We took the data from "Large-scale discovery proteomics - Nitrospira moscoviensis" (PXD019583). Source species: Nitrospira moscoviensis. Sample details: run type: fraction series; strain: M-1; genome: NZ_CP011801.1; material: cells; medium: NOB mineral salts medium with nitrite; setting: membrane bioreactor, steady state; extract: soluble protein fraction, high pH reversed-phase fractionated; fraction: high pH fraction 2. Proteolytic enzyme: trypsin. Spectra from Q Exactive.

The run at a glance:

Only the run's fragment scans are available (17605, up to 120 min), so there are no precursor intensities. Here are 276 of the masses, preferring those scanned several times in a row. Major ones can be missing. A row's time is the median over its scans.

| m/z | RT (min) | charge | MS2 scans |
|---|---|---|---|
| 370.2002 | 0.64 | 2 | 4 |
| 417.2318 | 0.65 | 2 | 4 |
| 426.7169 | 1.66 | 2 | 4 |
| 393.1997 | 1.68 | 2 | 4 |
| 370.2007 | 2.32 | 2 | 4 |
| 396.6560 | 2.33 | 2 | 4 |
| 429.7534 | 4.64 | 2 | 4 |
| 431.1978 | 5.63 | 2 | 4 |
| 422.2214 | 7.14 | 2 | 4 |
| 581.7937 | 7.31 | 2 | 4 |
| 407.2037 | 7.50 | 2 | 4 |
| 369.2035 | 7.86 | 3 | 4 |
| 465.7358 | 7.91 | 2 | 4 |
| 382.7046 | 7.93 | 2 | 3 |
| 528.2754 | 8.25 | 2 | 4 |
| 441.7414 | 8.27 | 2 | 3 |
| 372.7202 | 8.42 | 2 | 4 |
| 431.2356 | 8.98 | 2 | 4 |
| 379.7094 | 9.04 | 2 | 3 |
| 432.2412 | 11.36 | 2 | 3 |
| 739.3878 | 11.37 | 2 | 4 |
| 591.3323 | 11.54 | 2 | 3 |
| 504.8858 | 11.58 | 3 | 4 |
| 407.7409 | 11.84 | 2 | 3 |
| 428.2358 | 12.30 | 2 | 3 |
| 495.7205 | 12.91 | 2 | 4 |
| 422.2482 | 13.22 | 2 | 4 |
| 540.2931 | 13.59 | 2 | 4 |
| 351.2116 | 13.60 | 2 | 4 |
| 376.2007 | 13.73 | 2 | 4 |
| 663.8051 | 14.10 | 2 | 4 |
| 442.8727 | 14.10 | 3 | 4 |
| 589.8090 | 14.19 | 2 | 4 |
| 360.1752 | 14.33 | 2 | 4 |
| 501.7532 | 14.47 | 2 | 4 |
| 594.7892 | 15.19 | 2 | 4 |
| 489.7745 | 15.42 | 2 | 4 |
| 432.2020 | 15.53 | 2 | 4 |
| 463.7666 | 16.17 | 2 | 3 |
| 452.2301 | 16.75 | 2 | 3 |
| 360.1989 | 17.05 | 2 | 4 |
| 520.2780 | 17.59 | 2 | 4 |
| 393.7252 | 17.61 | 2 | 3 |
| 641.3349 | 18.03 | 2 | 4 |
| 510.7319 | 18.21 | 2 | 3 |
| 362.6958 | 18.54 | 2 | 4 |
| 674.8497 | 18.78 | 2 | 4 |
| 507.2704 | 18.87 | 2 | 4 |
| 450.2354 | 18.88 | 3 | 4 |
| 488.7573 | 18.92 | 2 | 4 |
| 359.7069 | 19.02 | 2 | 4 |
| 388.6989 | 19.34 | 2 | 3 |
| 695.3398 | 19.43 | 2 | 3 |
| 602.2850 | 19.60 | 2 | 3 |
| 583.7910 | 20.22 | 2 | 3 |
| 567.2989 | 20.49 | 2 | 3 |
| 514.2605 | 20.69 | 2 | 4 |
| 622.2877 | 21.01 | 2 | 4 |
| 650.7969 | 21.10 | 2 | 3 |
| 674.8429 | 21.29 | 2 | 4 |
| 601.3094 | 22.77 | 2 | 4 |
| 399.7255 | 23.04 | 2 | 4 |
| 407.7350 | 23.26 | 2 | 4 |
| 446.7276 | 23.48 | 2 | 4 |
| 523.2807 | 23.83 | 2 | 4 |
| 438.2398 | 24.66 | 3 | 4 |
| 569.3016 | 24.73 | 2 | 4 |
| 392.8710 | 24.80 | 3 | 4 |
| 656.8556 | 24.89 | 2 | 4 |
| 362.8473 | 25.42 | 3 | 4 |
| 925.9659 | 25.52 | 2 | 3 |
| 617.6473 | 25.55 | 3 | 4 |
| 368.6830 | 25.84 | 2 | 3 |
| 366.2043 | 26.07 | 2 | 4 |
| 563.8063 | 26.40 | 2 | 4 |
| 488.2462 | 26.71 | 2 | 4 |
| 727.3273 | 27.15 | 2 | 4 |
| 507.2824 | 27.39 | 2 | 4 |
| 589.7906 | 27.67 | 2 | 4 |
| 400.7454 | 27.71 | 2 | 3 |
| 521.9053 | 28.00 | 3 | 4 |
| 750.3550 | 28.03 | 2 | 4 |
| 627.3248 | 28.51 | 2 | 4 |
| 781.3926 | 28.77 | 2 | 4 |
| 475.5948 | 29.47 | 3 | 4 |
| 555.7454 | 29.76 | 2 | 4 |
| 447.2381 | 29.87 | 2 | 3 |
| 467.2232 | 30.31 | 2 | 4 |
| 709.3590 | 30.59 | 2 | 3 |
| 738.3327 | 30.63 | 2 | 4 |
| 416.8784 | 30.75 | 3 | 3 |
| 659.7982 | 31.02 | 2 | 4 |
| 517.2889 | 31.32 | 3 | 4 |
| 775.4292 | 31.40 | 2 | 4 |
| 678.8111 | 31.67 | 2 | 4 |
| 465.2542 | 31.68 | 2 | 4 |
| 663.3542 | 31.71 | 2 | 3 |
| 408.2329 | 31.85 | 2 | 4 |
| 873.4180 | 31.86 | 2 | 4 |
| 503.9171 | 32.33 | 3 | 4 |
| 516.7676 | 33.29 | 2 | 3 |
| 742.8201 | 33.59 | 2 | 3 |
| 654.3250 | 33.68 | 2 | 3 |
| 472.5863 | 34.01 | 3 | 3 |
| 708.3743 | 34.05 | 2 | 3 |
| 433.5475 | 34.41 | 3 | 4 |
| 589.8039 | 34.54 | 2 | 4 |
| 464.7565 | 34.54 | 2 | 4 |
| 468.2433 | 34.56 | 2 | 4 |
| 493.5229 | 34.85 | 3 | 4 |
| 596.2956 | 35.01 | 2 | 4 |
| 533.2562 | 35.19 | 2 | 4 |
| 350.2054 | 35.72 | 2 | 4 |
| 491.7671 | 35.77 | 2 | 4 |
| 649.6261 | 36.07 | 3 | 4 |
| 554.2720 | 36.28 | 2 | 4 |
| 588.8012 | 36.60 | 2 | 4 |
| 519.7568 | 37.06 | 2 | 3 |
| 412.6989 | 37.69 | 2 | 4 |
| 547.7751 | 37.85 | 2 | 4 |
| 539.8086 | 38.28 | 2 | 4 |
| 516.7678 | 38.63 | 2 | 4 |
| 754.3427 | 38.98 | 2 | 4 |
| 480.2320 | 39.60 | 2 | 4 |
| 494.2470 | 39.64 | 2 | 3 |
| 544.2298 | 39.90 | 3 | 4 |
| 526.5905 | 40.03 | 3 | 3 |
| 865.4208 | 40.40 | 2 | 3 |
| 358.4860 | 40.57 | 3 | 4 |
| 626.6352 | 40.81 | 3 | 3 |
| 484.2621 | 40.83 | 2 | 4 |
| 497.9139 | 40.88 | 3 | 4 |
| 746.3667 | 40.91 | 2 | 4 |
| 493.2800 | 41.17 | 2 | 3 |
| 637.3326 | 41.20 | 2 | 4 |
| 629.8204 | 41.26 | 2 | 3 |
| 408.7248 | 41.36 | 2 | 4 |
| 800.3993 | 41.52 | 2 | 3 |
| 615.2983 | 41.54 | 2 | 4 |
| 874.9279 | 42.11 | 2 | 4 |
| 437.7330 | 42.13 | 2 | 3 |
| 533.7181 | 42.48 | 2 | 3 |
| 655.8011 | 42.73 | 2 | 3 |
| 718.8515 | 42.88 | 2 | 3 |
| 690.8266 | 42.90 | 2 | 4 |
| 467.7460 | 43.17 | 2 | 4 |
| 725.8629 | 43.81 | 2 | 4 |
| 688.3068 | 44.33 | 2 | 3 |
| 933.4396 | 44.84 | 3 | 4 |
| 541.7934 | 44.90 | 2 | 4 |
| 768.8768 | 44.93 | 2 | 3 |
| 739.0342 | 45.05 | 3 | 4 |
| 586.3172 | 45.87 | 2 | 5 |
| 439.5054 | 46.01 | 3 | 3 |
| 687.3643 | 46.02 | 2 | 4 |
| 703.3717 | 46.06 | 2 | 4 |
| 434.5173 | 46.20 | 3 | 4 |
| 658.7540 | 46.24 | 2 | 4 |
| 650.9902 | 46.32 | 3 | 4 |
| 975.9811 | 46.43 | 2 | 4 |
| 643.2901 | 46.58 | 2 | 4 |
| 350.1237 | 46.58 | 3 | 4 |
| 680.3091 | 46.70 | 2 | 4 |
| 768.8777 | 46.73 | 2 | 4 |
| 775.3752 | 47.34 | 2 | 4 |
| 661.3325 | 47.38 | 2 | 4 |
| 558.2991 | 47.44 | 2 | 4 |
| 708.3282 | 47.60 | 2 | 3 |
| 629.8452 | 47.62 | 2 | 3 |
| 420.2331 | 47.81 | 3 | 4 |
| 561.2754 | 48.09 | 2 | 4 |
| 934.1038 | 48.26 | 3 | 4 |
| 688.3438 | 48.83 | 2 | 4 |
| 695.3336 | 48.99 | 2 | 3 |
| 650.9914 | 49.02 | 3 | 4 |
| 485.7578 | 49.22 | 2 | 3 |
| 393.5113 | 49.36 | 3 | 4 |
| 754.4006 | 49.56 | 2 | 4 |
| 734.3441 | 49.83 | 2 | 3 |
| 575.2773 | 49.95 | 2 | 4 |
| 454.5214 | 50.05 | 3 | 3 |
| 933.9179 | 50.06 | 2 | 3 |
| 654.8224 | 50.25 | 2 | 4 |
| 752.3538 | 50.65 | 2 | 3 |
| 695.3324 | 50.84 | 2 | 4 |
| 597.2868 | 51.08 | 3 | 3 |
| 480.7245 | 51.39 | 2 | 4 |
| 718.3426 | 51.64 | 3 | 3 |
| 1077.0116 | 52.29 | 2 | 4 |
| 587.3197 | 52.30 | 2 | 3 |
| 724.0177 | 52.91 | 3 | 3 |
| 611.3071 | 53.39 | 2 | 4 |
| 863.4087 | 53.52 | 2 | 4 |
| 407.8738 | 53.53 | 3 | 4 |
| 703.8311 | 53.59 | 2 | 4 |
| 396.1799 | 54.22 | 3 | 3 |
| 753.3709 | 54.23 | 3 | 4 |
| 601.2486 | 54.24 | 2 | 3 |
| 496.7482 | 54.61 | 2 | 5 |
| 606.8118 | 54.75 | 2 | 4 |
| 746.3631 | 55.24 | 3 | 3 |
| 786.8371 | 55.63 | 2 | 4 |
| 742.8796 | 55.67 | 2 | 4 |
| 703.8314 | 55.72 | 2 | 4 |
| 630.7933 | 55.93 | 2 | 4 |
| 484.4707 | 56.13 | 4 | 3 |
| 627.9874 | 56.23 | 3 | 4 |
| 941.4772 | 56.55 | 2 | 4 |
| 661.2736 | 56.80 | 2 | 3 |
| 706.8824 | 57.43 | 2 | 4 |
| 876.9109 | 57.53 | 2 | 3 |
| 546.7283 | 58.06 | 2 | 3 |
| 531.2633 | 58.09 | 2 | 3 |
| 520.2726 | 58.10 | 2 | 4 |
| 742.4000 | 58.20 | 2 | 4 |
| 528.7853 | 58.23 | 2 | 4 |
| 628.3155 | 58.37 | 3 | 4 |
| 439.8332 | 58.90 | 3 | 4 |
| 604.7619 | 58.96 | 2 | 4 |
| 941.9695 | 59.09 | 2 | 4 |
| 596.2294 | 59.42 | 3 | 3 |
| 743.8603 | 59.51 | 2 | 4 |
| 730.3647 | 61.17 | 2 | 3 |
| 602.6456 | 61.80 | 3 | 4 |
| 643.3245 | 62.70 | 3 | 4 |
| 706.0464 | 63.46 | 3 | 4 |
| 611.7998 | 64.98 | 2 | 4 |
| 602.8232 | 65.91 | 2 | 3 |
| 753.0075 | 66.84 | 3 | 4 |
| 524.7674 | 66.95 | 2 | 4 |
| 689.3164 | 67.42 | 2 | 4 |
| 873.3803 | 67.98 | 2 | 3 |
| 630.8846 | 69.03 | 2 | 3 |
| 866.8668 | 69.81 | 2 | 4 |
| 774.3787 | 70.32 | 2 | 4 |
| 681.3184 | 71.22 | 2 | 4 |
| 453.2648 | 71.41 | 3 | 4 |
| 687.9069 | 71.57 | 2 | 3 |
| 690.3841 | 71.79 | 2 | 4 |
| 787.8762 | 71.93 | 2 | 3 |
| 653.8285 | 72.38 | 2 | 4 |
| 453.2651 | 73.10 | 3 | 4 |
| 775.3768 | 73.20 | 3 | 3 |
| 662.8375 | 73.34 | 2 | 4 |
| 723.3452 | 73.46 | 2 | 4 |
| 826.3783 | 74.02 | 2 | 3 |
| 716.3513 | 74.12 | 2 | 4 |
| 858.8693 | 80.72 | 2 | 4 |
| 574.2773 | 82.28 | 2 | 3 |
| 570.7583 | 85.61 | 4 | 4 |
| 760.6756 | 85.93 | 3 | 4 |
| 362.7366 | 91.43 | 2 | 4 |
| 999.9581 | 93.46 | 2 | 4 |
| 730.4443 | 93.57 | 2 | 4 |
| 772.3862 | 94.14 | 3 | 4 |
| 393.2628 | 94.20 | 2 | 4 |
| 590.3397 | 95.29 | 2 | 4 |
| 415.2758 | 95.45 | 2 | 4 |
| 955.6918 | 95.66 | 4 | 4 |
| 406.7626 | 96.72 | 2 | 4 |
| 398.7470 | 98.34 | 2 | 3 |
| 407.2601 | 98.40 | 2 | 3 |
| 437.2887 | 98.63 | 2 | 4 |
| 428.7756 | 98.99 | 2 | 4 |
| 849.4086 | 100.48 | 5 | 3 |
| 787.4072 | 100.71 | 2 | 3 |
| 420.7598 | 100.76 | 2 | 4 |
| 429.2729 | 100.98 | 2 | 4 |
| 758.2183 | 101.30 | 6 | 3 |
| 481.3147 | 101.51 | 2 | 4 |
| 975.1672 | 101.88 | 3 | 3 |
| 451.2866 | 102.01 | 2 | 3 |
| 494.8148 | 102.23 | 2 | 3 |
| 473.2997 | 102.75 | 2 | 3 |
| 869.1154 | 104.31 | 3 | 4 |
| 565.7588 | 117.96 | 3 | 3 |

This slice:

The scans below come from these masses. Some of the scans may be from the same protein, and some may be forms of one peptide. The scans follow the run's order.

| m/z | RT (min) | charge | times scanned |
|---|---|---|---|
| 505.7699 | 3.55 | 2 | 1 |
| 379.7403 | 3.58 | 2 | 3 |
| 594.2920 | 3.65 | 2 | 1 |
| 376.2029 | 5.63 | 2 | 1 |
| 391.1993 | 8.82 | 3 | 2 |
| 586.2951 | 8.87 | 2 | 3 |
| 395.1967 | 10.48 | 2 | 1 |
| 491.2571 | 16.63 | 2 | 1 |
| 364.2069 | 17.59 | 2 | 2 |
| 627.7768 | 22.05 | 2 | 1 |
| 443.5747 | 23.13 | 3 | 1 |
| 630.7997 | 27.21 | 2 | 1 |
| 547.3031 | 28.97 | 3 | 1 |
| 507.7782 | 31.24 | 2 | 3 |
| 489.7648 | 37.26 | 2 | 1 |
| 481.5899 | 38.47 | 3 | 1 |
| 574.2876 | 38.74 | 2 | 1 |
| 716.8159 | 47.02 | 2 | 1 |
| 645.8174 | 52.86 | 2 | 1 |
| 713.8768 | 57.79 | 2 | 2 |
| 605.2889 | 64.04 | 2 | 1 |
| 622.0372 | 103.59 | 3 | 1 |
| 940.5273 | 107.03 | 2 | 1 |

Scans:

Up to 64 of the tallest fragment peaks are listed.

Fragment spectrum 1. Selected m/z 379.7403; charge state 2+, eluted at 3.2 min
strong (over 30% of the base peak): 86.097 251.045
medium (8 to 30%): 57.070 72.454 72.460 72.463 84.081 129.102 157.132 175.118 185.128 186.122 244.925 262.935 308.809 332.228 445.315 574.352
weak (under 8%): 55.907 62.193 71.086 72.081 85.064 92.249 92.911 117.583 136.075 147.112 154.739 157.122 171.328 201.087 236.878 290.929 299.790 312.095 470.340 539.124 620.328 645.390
Sequence: LAELGKK
P(correct): 98%
Ions assigned:
| m/z | ion |
|---|---|
| 147.112 | y(1) +K |
| 332.228 | y(3) +GK |
| 445.315 | y(4) +L |
| 574.352 | y(5) +E |
| 645.390 | y(6) +A |
| 185.128 | b(2) +LA |
| 129.102 | y(1)-18 |
| 157.132 | a(2) |
| 84.081 | immonium K-17 |
| 86.097 | immonium L/I |

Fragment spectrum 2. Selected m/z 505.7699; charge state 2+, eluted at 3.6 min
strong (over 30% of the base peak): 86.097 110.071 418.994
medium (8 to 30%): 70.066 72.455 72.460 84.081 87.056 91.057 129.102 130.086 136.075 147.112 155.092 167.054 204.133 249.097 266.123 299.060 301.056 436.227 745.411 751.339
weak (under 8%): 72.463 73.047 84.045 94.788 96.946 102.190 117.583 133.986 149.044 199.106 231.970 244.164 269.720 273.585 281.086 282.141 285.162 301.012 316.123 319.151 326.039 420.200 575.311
Sequence: HQAVSNNIK
P(correct): 99%
Ions assigned:
| m/z | ion |
|---|---|
| 147.112 | y(1) +K |
| 575.311 | y(5) |
| 745.411 | y(7) +AV |
| 266.123 | b(2) +HQ |
| 436.227 | b(4) +AV |
| 319.151 | b(6)^2 +SN |
| 751.339 | b(7) +N |
| 129.102 | y(1)-18 |
| 130.086 | y(1)-17 |
| 249.097 | b(2)-17 |
| 316.123 | internal-SNN |
| 84.081 | immonium K-17 |
| 86.097 | immonium L/I |
| 87.056 | immonium N |
| 110.071 | immonium H |

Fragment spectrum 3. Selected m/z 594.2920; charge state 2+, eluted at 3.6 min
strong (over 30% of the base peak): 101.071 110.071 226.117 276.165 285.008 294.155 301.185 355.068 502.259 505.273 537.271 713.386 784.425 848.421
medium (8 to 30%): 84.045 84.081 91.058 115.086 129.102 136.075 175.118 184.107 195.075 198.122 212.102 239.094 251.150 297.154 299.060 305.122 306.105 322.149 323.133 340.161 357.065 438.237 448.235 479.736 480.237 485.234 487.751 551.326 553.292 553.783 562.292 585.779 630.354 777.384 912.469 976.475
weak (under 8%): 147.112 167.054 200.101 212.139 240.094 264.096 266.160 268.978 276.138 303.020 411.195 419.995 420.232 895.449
Sequence: NPQAM[Oxidation]KPETR
P(correct): 99%
Ions assigned:
| m/z | ion |
|---|---|
| 175.118 | y(1) +R |
| 276.165 | y(2) +T |
| 502.259 | y(4) +PE |
| 630.354 | y(5) +K |
| 777.384 | y(6) +M[Oxidation] |
| 848.421 | y(7) +A |
| 976.475 | y(8) +Q |
| 537.271 | y(9)^2 +P |
| 212.102 | b(2) +NP |
| 340.161 | b(3) +Q |
| 411.195 | b(4) +A |
| 485.234 | y(4)-17 |
| 713.386 | y(6)-64 |
| 784.425 | y(7)-64 |
| 479.736 | y(8)-18^2 |
| 480.237 | y(8)-17^2 |
| 505.273 | y(9)-64^2 |
| 195.075 | b(2)-17 |
| 322.149 | b(3)-18 |
| 323.133 | b(3)-17 |
| 184.107 | a(2) |
| 562.292 | prec-64^2 |
| 585.779 | prec-17^2 |
| 297.154 | internal-PQA |
| 84.045 | immonium E-18 |
| 84.081 | immonium K-17 |
| 101.071 | immonium Q |

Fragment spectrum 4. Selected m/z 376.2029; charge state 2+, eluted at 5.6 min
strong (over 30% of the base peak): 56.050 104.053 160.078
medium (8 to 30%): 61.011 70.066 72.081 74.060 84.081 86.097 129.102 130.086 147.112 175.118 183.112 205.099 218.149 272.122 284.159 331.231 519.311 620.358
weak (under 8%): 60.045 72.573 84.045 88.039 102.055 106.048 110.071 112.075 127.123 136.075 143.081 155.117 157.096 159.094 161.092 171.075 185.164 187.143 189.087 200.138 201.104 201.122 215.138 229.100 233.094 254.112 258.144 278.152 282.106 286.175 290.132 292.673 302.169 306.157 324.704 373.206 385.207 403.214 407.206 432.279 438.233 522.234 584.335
Sequence: MTSTLAK
P(correct): 99%
Ions assigned:
| m/z | ion |
|---|---|
| 147.112 | y(1) +K |
| 218.149 | y(2) +A |
| 331.231 | y(3) +L |
| 432.279 | y(4) +T |
| 519.311 | y(5) +S |
| 620.358 | y(6) +T |
| 233.094 | b(2) +MT |
| 129.102 | y(1)-18 |
| 130.086 | y(1)-17 |
| 200.138 | y(2)-18 |
| 201.122 | y(2)-17 |
| 302.169 | y(6)-17^2 |
| 205.099 | a(2) |
| 161.092 | internal-TS-28 |
| 171.075 | internal-TS-18 |
| 187.143 | internal-TL-28 |
| 189.087 | internal-TS |
| 215.138 | internal-TL |
| 272.122 | internal-TST-18 |
| 286.175 | internal-TLA |
| 290.132 | internal-TST |
| 373.206 | internal-STLA |
| 403.214 | internal-TSTL |
| 60.045 | immonium S |
| 74.060 | immonium T |
| 84.081 | immonium K-17 |
| 86.097 | immonium L/I |
| 104.053 | immonium M |

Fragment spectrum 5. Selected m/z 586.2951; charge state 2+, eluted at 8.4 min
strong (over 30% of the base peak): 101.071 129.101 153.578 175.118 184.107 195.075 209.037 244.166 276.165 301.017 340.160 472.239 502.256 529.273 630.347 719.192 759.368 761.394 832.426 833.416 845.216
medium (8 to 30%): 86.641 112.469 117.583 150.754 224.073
Against scan 3, the neutral mass is about 15.99 Da lighter. The peaks in common include scan 3's b(3), y(1), y(2), y(4) and y(5). Moved by the same mass, divided by the ion's charge: that scan's y(6) to 761.394, y(7) to 832.426, y(9)^2 to 529.273.
Sequence: NPQAMKPETR
P(correct): 99%
Ions assigned:
| m/z | ion |
|---|---|
| 175.118 | y(1) +R |
| 276.165 | y(2) +T |
| 502.256 | y(4) +PE |
| 630.347 | y(5) +K |
| 761.394 | y(6) +M |
| 832.426 | y(7) +A |
| 529.273 | y(9)^2 +PQ |
| 340.160 | b(3) +NPQ |
| 472.239 | y(8)-17^2 |
| 195.075 | b(2)-17 |
| 184.107 | a(2) |
| 101.071 | immonium Q |

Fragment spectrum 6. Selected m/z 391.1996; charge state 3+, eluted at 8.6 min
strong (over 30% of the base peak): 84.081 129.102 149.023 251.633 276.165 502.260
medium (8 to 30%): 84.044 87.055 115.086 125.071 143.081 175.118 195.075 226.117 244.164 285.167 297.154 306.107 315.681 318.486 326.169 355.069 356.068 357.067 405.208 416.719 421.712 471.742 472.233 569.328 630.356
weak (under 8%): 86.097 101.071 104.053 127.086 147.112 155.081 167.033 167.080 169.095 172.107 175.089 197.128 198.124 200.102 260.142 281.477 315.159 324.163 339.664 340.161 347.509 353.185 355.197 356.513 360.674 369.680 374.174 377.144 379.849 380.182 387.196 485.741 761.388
Same neutral mass as scan 5, in a different charge state and at about the same time. The peaks in common include scan 5's b(3), y(1), y(2), y(4), y(5) and y(6).
Sequence: NPQAMKPETR
P(correct): 99%
Ions assigned:
| m/z | ion |
|---|---|
| 175.118 | y(1) +R |
| 276.165 | y(2) +T |
| 405.208 | y(3) +E |
| 502.260 | y(4) +P |
| 251.633 | y(4)^2 |
| 630.356 | y(5) +K |
| 315.681 | y(5)^2 |
| 761.388 | y(6) +M |
| 416.719 | y(7)^2 +A |
| 353.185 | y(9)^3 +PQ |
| 340.161 | b(3) +NPQ |
| 387.196 | y(3)-18 |
| 471.742 | y(8)-18^2 |
| 472.233 | y(8)-17^2 |
| 195.075 | b(2)-17 |
| 87.055 | a(1) |
| 297.154 | internal-PQA |
| 355.197 | internal-KPE |
| 84.044 | immonium E-18 |
| 84.081 | immonium K-17 |
| 101.071 | immonium Q |
| 104.053 | immonium M |

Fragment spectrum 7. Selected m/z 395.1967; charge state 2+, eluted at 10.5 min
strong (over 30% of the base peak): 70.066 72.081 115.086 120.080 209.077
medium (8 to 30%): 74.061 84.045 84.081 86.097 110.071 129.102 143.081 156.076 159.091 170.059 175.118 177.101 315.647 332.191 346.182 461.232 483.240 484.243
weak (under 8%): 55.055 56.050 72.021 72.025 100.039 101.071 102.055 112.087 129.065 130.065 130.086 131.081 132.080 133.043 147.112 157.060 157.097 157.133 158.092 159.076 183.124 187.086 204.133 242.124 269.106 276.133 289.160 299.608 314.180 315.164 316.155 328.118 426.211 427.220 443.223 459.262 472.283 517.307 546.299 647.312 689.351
Sequence: AAWEQGK
P(correct): 99%
Ions assigned:
| m/z | ion |
|---|---|
| 147.112 | y(1) +K |
| 204.133 | y(2) +G |
| 332.191 | y(3) +Q |
| 461.232 | y(4) +E |
| 647.312 | y(5) +W |
| 143.081 | b(2) +AA |
| 129.102 | y(1)-18 |
| 130.086 | y(1)-17 |
| 314.180 | y(3)-18 |
| 315.164 | y(3)-17 |
| 443.223 | y(4)-18 |
| 315.647 | y(5)-17^2 |
| 115.086 | a(2) |
| 84.045 | immonium E-18 |
| 84.081 | immonium K-17 |
| 101.071 | immonium Q |
| 102.055 | immonium E |
| 159.091 | immonium W |

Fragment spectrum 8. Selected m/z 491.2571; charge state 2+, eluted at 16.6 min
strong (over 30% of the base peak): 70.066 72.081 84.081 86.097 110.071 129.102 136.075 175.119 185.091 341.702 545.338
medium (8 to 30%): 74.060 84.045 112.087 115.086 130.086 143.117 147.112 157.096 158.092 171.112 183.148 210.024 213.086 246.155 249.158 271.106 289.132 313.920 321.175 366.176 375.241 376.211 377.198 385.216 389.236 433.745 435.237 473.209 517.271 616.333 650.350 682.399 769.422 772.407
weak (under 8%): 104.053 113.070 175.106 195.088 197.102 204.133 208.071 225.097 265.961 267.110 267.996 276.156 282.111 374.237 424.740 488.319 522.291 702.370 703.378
Sequence: DPSHGLTVR
P(correct): 99%
Ions assigned:
| m/z | ion |
|---|---|
| 175.119 | y(1) +R |
| 488.319 | y(4) +LTV |
| 545.338 | y(5) +G |
| 682.399 | y(6) +H |
| 341.702 | y(6)^2 |
| 769.422 | y(7) +S |
| 385.216 | y(7)^2 |
| 433.745 | y(8)^2 +P |
| 213.086 | b(2) +DP |
| 158.092 | y(1)-17 |
| 376.211 | y(7)-18^2 |
| 424.740 | y(8)-18^2 |
| 282.111 | b(3)-18 |
| 185.091 | a(2) |
| 143.117 | internal-GL-28 |
| 171.112 | internal-GL |
| 195.088 | internal-HG |
| 197.102 | internal-SH-28 |
| 225.097 | internal-SH |
| 70.066 | immonium P |
| 72.081 | immonium V |
| 74.060 | immonium T |
| 86.097 | immonium L/I |
| 110.071 | immonium H |
| 112.087 | immonium R-17 |

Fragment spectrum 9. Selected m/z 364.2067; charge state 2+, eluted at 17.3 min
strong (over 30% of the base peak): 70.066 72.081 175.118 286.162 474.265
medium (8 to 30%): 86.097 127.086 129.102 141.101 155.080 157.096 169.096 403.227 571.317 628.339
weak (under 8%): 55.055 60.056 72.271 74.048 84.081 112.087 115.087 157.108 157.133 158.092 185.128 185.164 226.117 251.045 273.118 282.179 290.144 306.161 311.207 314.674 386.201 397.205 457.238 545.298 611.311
Sequence: VGPALDR
P(correct): 99%
Ions assigned:
| m/z | ion |
|---|---|
| 175.118 | y(1) +R |
| 290.144 | y(2) +D |
| 403.227 | y(3) +L |
| 474.265 | y(4) +A |
| 571.317 | y(5) +P |
| 286.162 | y(5)^2 |
| 628.339 | y(6) +G |
| 314.674 | y(6)^2 |
| 157.096 | b(2) +VG |
| 157.108 | y(1)-18 |
| 158.092 | y(1)-17 |
| 273.118 | y(2)-17 |
| 386.201 | y(3)-17 |
| 457.238 | y(4)-17 |
| 611.311 | y(6)-17 |
| 306.161 | y(6)-17^2 |
| 129.102 | a(2) |
| 127.086 | internal-GP-28 |
| 141.101 | internal-PA-28 |
| 155.080 | internal-GP |
| 157.133 | internal-AL-28 |
| 169.096 | internal-PA |
| 185.128 | internal-AL |
| 226.117 | internal-GPA |
| 282.179 | internal-PAL |
| 397.205 | internal-PALD |
| 70.066 | immonium P |
| 72.081 | immonium V |
| 86.097 | immonium L/I |
| 112.087 | immonium R-17 |

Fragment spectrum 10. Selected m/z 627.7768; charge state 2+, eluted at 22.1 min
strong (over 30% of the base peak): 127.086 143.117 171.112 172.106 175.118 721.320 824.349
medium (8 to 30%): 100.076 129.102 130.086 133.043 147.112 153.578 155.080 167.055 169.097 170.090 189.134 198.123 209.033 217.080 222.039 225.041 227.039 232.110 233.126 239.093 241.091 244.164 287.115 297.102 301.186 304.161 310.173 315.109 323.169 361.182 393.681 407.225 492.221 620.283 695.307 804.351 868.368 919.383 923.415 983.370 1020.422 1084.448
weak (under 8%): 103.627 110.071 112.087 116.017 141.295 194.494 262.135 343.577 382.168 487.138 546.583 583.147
Sequence: AVTDM[Oxidation]TQMGER
P(correct): 90%
Ions assigned:
| m/z | ion |
|---|---|
| 175.118 | y(1) +R |
| 304.161 | y(2) +E |
| 361.182 | y(3) +G |
| 492.221 | y(4) +M |
| 620.283 | y(5) +Q |
| 721.320 | y(6) +T |
| 868.368 | y(7) +M[Oxidation] |
| 171.112 | b(2) +AV |
| 143.117 | a(2) |
| 244.164 | a(3) |
| 112.087 | immonium R-17 |

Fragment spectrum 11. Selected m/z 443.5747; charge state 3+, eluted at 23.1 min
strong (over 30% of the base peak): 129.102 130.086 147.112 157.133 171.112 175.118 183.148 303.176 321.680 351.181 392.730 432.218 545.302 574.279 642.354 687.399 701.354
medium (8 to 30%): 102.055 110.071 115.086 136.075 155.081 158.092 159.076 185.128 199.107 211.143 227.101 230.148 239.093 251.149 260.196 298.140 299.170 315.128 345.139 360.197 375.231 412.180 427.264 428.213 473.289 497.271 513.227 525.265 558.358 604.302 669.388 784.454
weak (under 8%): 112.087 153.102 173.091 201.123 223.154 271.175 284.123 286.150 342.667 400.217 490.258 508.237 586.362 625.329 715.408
Sequence: TKTGADIPIEQR
P(correct): 99%
Ions assigned:
| m/z | ion |
|---|---|
| 175.118 | y(1) +R |
| 303.176 | y(2) +Q |
| 432.218 | y(3) +E |
| 545.302 | y(4) +I |
| 642.354 | y(5) +P |
| 321.680 | y(5)^2 |
| 230.148 | b(2) +TK |
| 574.279 | b(6) |
| 158.092 | y(1)-17 |
| 286.150 | y(2)-17 |
| 625.329 | y(5)-17 |
| 345.139 | internal-TGAD |
| 102.055 | immonium E |
| 112.087 | immonium R-17 |
Probable co-eluting peptide: TPEANIIK (2+, m/z 443.25): y(1) 147.112, b(2) 199.107, y(2) 260.196, b(5) 513.227, y(5) 558.358, y(6) 687.399, y(7) 784.454

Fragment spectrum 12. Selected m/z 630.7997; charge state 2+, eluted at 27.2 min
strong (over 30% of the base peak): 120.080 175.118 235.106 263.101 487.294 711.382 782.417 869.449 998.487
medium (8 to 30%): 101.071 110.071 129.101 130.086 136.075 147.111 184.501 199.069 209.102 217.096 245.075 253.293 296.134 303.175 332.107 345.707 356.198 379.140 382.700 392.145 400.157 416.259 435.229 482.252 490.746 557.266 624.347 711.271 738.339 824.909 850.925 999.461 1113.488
Sequence: FDESASHALQR
P(correct): 99%
Ions assigned:
| m/z | ion |
|---|---|
| 175.118 | y(1) +R |
| 303.175 | y(2) +Q |
| 416.259 | y(3) +L |
| 487.294 | y(4) +A |
| 624.347 | y(5) +H |
| 711.382 | y(6) +S |
| 356.198 | y(6)^2 |
| 782.417 | y(7) +A |
| 869.449 | y(8) +S |
| 435.229 | y(8)^2 |
| 998.487 | y(9) +E |
| 557.266 | y(10)^2 +D |
| 263.101 | b(2) +FD |
| 392.145 | b(3) +E |
| 490.746 | y(9)-18^2 |
| 235.106 | a(2) |
| 209.102 | internal-HA |
| 245.075 | internal-DE |
| 296.134 | internal-ASH |
| 332.107 | internal-DES |
| 101.071 | immonium Q |
| 110.071 | immonium H |
| 120.080 | immonium F |

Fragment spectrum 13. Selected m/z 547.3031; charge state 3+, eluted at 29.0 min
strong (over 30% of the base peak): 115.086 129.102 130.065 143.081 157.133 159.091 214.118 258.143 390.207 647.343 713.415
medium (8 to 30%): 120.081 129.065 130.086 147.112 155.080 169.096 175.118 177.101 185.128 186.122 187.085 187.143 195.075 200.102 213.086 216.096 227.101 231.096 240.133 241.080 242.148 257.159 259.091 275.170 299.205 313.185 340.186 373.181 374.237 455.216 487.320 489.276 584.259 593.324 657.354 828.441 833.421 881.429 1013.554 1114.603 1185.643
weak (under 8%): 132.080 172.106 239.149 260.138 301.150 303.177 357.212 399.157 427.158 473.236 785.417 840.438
Sequence: AAAIQATGKDPELVQK
P(correct): 99%
Ions assigned:
| m/z | ion |
|---|---|
| 147.112 | y(1) +K |
| 275.170 | y(2) +Q |
| 374.237 | y(3) +V |
| 487.320 | y(4) +L |
| 713.415 | y(6) +PE |
| 357.212 | y(6)^2 |
| 828.441 | y(7) +D |
| 1013.554 | y(9) +GK |
| 1114.603 | y(10) +T |
| 1185.643 | y(11) +A |
| 593.324 | y(11)^2 |
| 657.354 | y(12)^2 +Q |
| 143.081 | b(2) +AA |
| 214.118 | b(3) +A |
| 129.102 | y(1)-18 |
| 130.086 | y(1)-17 |
| 257.159 | y(2)-18 |
| 258.143 | y(2)-17 |
| 115.086 | a(2) |
| 186.122 | a(3) |
| 301.150 | internal-QAT |
| 313.185 | internal-AIQ |
| 340.186 | internal-PEL |
Probable co-eluting peptide: EEWTGVSQR (2+, m/z 546.26): y(1) 175.118, b(2) 259.091, y(2) 303.177, y(3) 390.207, y(4) 489.276, y(6) 647.343, y(7) 833.421

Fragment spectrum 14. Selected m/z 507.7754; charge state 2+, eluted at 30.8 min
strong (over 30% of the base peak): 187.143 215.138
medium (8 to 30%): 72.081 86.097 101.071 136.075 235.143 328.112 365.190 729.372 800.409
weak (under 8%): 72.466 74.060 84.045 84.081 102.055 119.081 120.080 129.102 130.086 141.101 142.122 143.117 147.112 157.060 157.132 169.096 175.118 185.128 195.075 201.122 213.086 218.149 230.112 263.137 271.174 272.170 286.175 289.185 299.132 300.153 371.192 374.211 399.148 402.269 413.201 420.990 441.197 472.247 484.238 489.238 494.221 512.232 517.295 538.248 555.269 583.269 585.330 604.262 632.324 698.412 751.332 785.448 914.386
Sequence: TIAPDDLAAK
P(correct): 99%
Ions assigned:
| m/z | ion |
|---|---|
| 147.112 | y(1) +K |
| 218.149 | y(2) +A |
| 289.185 | y(3) +A |
| 402.269 | y(4) +L |
| 517.295 | y(5) +D |
| 632.324 | y(6) +D |
| 729.372 | y(7) +P |
| 365.190 | y(7)^2 |
| 800.409 | y(8) +A |
| 215.138 | b(2) +TI |
| 286.175 | b(3) +A |
| 129.102 | y(1)-18 |
| 130.086 | y(1)-17 |
| 201.122 | y(2)-17 |
| 271.174 | y(3)-18 |
| 74.060 | a(1) |
| 187.143 | a(2) |
| 141.101 | internal-AP-28 |
| 157.132 | internal-IA-28 |
| 169.096 | internal-AP |
| 185.128 | internal-IA |
| 213.086 | internal-PD |
| 300.153 | internal-DLA |
| 328.112 | internal-PDD |
| 371.192 | internal-DLAA |
| 399.148 | internal-APDD |
| 441.197 | internal-PDDL |
| 512.232 | internal-PDDLA |
| 583.269 | internal-PDDLAA |
| 84.081 | immonium K-17 |
| 86.097 | immonium L/I |
Probable co-eluting peptide: VYFDDAQR (2+, m/z 507.24): y(1) 175.118, b(2) 263.137, y(3) 374.211, y(4) 489.238, y(5) 604.262, y(6) 751.332

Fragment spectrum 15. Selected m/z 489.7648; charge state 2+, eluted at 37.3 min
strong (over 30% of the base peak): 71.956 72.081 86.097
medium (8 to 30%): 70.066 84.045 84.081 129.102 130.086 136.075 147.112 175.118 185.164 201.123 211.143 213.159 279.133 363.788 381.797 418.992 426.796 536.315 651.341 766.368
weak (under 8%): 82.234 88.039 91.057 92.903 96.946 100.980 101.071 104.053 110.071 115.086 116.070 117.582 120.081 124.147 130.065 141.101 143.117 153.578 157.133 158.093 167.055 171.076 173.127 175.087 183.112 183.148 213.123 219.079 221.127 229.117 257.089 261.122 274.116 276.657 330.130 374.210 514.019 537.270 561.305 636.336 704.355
Sequence: LVDDVYVR
P(correct): 95%
Ions assigned:
| m/z | ion |
|---|---|
| 175.118 | y(1) +R |
| 536.315 | y(4) +VYV |
| 651.341 | y(5) +D |
| 766.368 | y(6) +D |
| 213.159 | b(2) +LV |
| 158.093 | y(1)-17 |
| 185.164 | a(2) |
| 330.130 | internal-VDD |
| 72.081 | immonium V |
| 86.097 | immonium L/I |
| 88.039 | immonium D |
| 136.075 | immonium Y |

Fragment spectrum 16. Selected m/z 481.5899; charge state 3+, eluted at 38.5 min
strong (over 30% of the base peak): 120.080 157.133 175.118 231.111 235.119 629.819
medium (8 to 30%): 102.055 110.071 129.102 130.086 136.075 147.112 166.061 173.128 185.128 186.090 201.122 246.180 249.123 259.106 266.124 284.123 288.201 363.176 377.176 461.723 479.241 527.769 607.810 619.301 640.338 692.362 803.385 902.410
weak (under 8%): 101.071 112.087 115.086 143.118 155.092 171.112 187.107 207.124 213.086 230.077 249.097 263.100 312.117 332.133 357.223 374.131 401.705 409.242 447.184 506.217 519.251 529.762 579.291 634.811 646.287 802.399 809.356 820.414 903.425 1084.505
Sequence: AITVRPADLESDR
P(correct): 99%
Ions assigned:
| m/z | ion |
|---|---|
| 175.118 | y(1) +R |
| 377.176 | y(3) +SD |
| 506.217 | y(4) +E |
| 619.301 | y(5) +L |
| 902.410 | y(8) +PAD |
| 529.762 | y(9)^2 +R |
| 579.291 | y(10)^2 +V |
| 629.819 | y(11)^2 +T |
| 185.128 | b(2) +AI |
| 157.133 | a(2) |
| 284.123 | internal-PAD |
| 357.223 | internal-TVR |
| 102.055 | immonium E |
| 112.087 | immonium R-17 |

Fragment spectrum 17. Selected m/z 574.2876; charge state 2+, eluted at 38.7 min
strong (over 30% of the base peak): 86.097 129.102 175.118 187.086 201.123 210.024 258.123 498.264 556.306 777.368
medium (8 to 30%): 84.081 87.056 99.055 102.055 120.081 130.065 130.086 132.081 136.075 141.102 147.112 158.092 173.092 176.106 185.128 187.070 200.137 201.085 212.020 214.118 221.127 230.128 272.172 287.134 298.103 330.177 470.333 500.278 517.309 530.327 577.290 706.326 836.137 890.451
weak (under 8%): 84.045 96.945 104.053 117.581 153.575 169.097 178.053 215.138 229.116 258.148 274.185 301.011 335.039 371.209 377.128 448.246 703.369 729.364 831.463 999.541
Sequence: AWIAEETATR
P(correct): 99%
Ions assigned:
| m/z | ion |
|---|---|
| 175.118 | y(1) +R |
| 448.246 | y(4) +TAT |
| 577.290 | y(5) +E |
| 706.326 | y(6) +E |
| 777.368 | y(7) +A |
| 890.451 | y(8) +I |
| 258.123 | b(2) +AW |
| 371.209 | b(3) +I |
| 158.092 | y(1)-17 |
| 330.177 | y(3)-17 |
| 230.128 | a(2) |
| 84.045 | immonium E-18 |
| 86.097 | immonium L/I |
| 102.055 | immonium E |

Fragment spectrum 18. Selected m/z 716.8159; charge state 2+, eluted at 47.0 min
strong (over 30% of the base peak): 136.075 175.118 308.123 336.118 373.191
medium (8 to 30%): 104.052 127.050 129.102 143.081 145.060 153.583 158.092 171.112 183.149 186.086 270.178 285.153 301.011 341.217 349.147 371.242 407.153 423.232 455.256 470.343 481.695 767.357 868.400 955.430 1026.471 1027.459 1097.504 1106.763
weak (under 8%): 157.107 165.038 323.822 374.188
Sequence: no confident match

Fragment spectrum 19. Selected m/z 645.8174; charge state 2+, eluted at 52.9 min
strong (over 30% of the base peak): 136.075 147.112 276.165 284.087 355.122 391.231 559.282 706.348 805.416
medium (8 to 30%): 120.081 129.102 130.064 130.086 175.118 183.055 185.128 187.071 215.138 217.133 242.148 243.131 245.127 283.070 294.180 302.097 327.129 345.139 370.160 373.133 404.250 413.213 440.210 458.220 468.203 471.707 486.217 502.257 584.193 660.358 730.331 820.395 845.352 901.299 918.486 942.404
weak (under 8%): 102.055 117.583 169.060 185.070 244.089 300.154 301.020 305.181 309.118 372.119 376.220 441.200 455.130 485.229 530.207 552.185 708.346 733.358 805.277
Sequence: EGDALVFGPETR
P(correct): 99%
Ions assigned:
| m/z | ion |
|---|---|
| 175.118 | y(1) +R |
| 276.165 | y(2) +T |
| 502.257 | y(4) +PE |
| 559.282 | y(5) +G |
| 706.348 | y(6) +F |
| 805.416 | y(7) +V |
| 187.071 | b(2) +EG |
| 302.097 | b(3) +D |
| 373.133 | b(4) +A |
| 486.217 | b(5) +L |
| 485.229 | y(4)-17 |
| 169.060 | b(2)-18 |
| 284.087 | b(3)-18 |
| 355.122 | b(4)-18 |
| 468.203 | b(5)-18 |
| 102.055 | a(1) |
| 345.139 | a(4) |
| 458.220 | a(5) |
| 185.128 | internal-AL |
| 300.154 | internal-DAL |
| 120.081 | immonium F |

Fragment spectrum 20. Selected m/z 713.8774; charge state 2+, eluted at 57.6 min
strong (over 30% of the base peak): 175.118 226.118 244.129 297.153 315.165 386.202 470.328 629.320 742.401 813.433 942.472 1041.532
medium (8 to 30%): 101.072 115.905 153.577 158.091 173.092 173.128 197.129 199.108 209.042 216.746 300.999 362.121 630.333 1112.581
Sequence: AATAAVEALPELDR
P(correct): 99%
Ions assigned:
| m/z | ion |
|---|---|
| 175.118 | y(1) +R |
| 629.320 | y(5) |
| 742.401 | y(6) +L |
| 813.433 | y(7) +A |
| 942.472 | y(8) +E |
| 1041.532 | y(9) +V |
| 1112.581 | y(10) +A |
| 244.129 | b(3) +AAT |
| 315.165 | b(4) +A |
| 386.202 | b(5) +A |
| 158.091 | y(1)-17 |
| 226.118 | b(3)-18 |
| 297.153 | b(4)-18 |
| 173.092 | internal-AT |

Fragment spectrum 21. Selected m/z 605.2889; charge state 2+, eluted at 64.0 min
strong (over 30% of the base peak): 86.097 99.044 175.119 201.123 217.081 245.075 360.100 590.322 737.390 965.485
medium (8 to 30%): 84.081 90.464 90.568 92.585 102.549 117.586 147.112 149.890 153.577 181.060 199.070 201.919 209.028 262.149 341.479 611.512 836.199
Sequence: DEDIFNTISR
P(correct): 99%
Ions assigned:
| m/z | ion |
|---|---|
| 175.119 | y(1) +R |
| 262.149 | y(2) +S |
| 590.322 | y(5) +NTI |
| 737.390 | y(6) +F |
| 245.075 | b(2) +DE |
| 360.100 | b(3) +D |
| 217.081 | a(2) |
| 201.123 | internal-IS |
| 86.097 | immonium L/I |

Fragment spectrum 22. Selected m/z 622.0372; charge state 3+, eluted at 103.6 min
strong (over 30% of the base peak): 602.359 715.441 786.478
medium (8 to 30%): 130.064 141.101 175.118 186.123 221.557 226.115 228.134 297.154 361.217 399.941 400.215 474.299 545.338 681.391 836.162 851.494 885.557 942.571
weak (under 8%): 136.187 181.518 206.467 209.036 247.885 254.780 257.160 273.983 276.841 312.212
Sequence: GAPAIGVTAALGVALGALSVR
P(correct): 99%
Ions assigned:
| m/z | ion |
|---|---|
| 175.118 | y(1) +R |
| 361.217 | y(3) +SV |
| 474.299 | y(4) +L |
| 545.338 | y(5) +A |
| 602.359 | y(6) +G |
| 715.441 | y(7) +L |
| 786.478 | y(8) +A |
| 942.571 | y(10) +GV |
| 226.115 | b(3) +GAP |
| 297.154 | b(4) +A |
| 257.160 | y(2)-17 |
| 228.134 | internal-GVA |

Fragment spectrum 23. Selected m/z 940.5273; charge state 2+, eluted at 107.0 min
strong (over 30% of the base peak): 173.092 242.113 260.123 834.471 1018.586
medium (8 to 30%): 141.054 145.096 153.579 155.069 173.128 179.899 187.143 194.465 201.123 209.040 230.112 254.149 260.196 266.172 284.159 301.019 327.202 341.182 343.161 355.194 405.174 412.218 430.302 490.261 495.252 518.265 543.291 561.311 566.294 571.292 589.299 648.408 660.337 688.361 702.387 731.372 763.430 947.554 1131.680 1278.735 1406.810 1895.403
Sequence: TASITGAFIALADAFAVLK
P(correct): 99%
Ions assigned:
| m/z | ion |
|---|---|
| 260.196 | y(2) +LK |
| 430.302 | y(4) +AV |
| 648.408 | y(6) +AF |
| 763.430 | y(7) +D |
| 834.471 | y(8) +A |
| 947.554 | y(9) +L |
| 1018.586 | y(10) +A |
| 1131.680 | y(11) +I |
| 1278.735 | y(12) +F |
| 1406.810 | y(14) +GA |
| 173.092 | b(2) +TA |
| 260.123 | b(3) +S |
| 242.113 | b(3)-18 |
| 355.194 | b(4)-18 |
| 731.372 | b(8)-18 |
| 145.096 | a(2) |
| 173.128 | internal-SI-28 |
| 201.123 | internal-SI |
| 230.112 | internal-TGA |
| 405.174 | internal-ADAF |

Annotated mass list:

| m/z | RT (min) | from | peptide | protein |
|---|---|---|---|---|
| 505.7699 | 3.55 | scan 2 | HQAVSNNIK | DUF4365 domain-containing protein (A0A0K2GHL4) |
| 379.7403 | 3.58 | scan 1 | LAELGKK | Putative dihem cytochrome c (A0A0K2G990) |
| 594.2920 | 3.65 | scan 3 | NPQAM[Oxidation]KPETR | Putative dihem cytochrome c (A0A0K2G990) |
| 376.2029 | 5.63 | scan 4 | MTSTLAK | kdsD |
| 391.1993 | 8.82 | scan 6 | NPQAMKPETR | Putative dihem cytochrome c (A0A0K2G990) |
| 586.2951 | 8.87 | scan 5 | NPQAMKPETR | Putative dihem cytochrome c (A0A0K2G990) |
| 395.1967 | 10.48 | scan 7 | AAWEQGK | mtnA |
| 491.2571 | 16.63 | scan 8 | DPSHGLTVR | VWFA domain-containing protein (A0A0K2GIM2) |
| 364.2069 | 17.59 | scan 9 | VGPALDR | Putative dihem cytochrome c (A0A0K2G990) |
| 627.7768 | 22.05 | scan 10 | AVTDM[Oxidation]TQMGER | rph |
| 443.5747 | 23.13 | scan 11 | TKTGADIPIEQR | mtnA |
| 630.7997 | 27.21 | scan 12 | FDESASHALQR | DUF4365 domain-containing protein (A0A0K2GHL4) |
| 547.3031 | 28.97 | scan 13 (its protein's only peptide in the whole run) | AAAIQATGKDPELVQK | Uncharacterized protein (A0A0K2G8H9) (rests on one peptide) |
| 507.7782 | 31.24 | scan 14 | TIAPDDLAAK | kdsD |
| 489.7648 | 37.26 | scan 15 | LVDDVYVR | VWFA domain-containing protein (A0A0K2GIM2) |
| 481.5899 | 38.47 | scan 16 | AITVRPADLESDR | N-acetyltransferase domain-containing protein (A0A0K2GFN9) |
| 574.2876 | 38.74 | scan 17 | AWIAEETATR | N-acetyltransferase domain-containing protein (A0A0K2GFN9) |
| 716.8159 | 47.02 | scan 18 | unassigned | - |
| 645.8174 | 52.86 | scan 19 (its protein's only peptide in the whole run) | EGDALVFGPETR | yibK (rests on one peptide) |
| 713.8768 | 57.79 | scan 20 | AATAAVEALPELDR | VWFA domain-containing protein (A0A0K2GIM2) |
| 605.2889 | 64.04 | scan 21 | DEDIFNTISR | Putative dihem cytochrome c (A0A0K2G990) |
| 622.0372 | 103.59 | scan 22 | GAPAIGVTAALGVALGALSVR | mtnA |
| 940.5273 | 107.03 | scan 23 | TASITGAFIALADAFAVLK | rph |

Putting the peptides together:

- Scans 1, 3, 5, 6, 9 and 21: 4 peptides of Putative dihem cytochrome c (NITMOv2_0741, A0A0K2G990). These scans cover residues 80-89, 239-245, 266-272 and 288-297 of its 333 residues.
- Scans 2 and 12: 2 peptides of DUF4365 domain-containing protein (NITMOv2_3731, A0A0K2GHL4). These scans cover residues 149-159 and 387-395 of its 458 residues.
- Scans 4 and 14: 2 peptides of D-arabinose 5-phosphate isomerase (kdsD, A0A0K2GFH1). These scans cover residues 146-152 and 296-305 of its 342 residues.
- Scans 7, 11 and 22: 3 peptides of Methylthioribose-1-phosphate isomerase (mtnA, A0A0K2GCA0). These scans cover residues 46-66, 175-181 and 277-288 of its 342 residues.
- Scans 8, 15 and 20: 3 peptides of VWFA domain-containing protein (NITMOv2_4068, A0A0K2GIM2). These scans cover residues 57-70, 513-521 and 572-579 of its 1006 residues.
- Scans 10 and 23: 2 peptides of Ribonuclease PH (rph, A0A0K2GCU8). These scans cover residues 107-117 and 134-152 of its 247 residues.
- Scans 16 and 17: 2 peptides of N-acetyltransferase domain-containing protein (NITMOv2_3388, A0A0K2GFN9). These scans cover residues 2-14 and 48-57 of its 346 residues.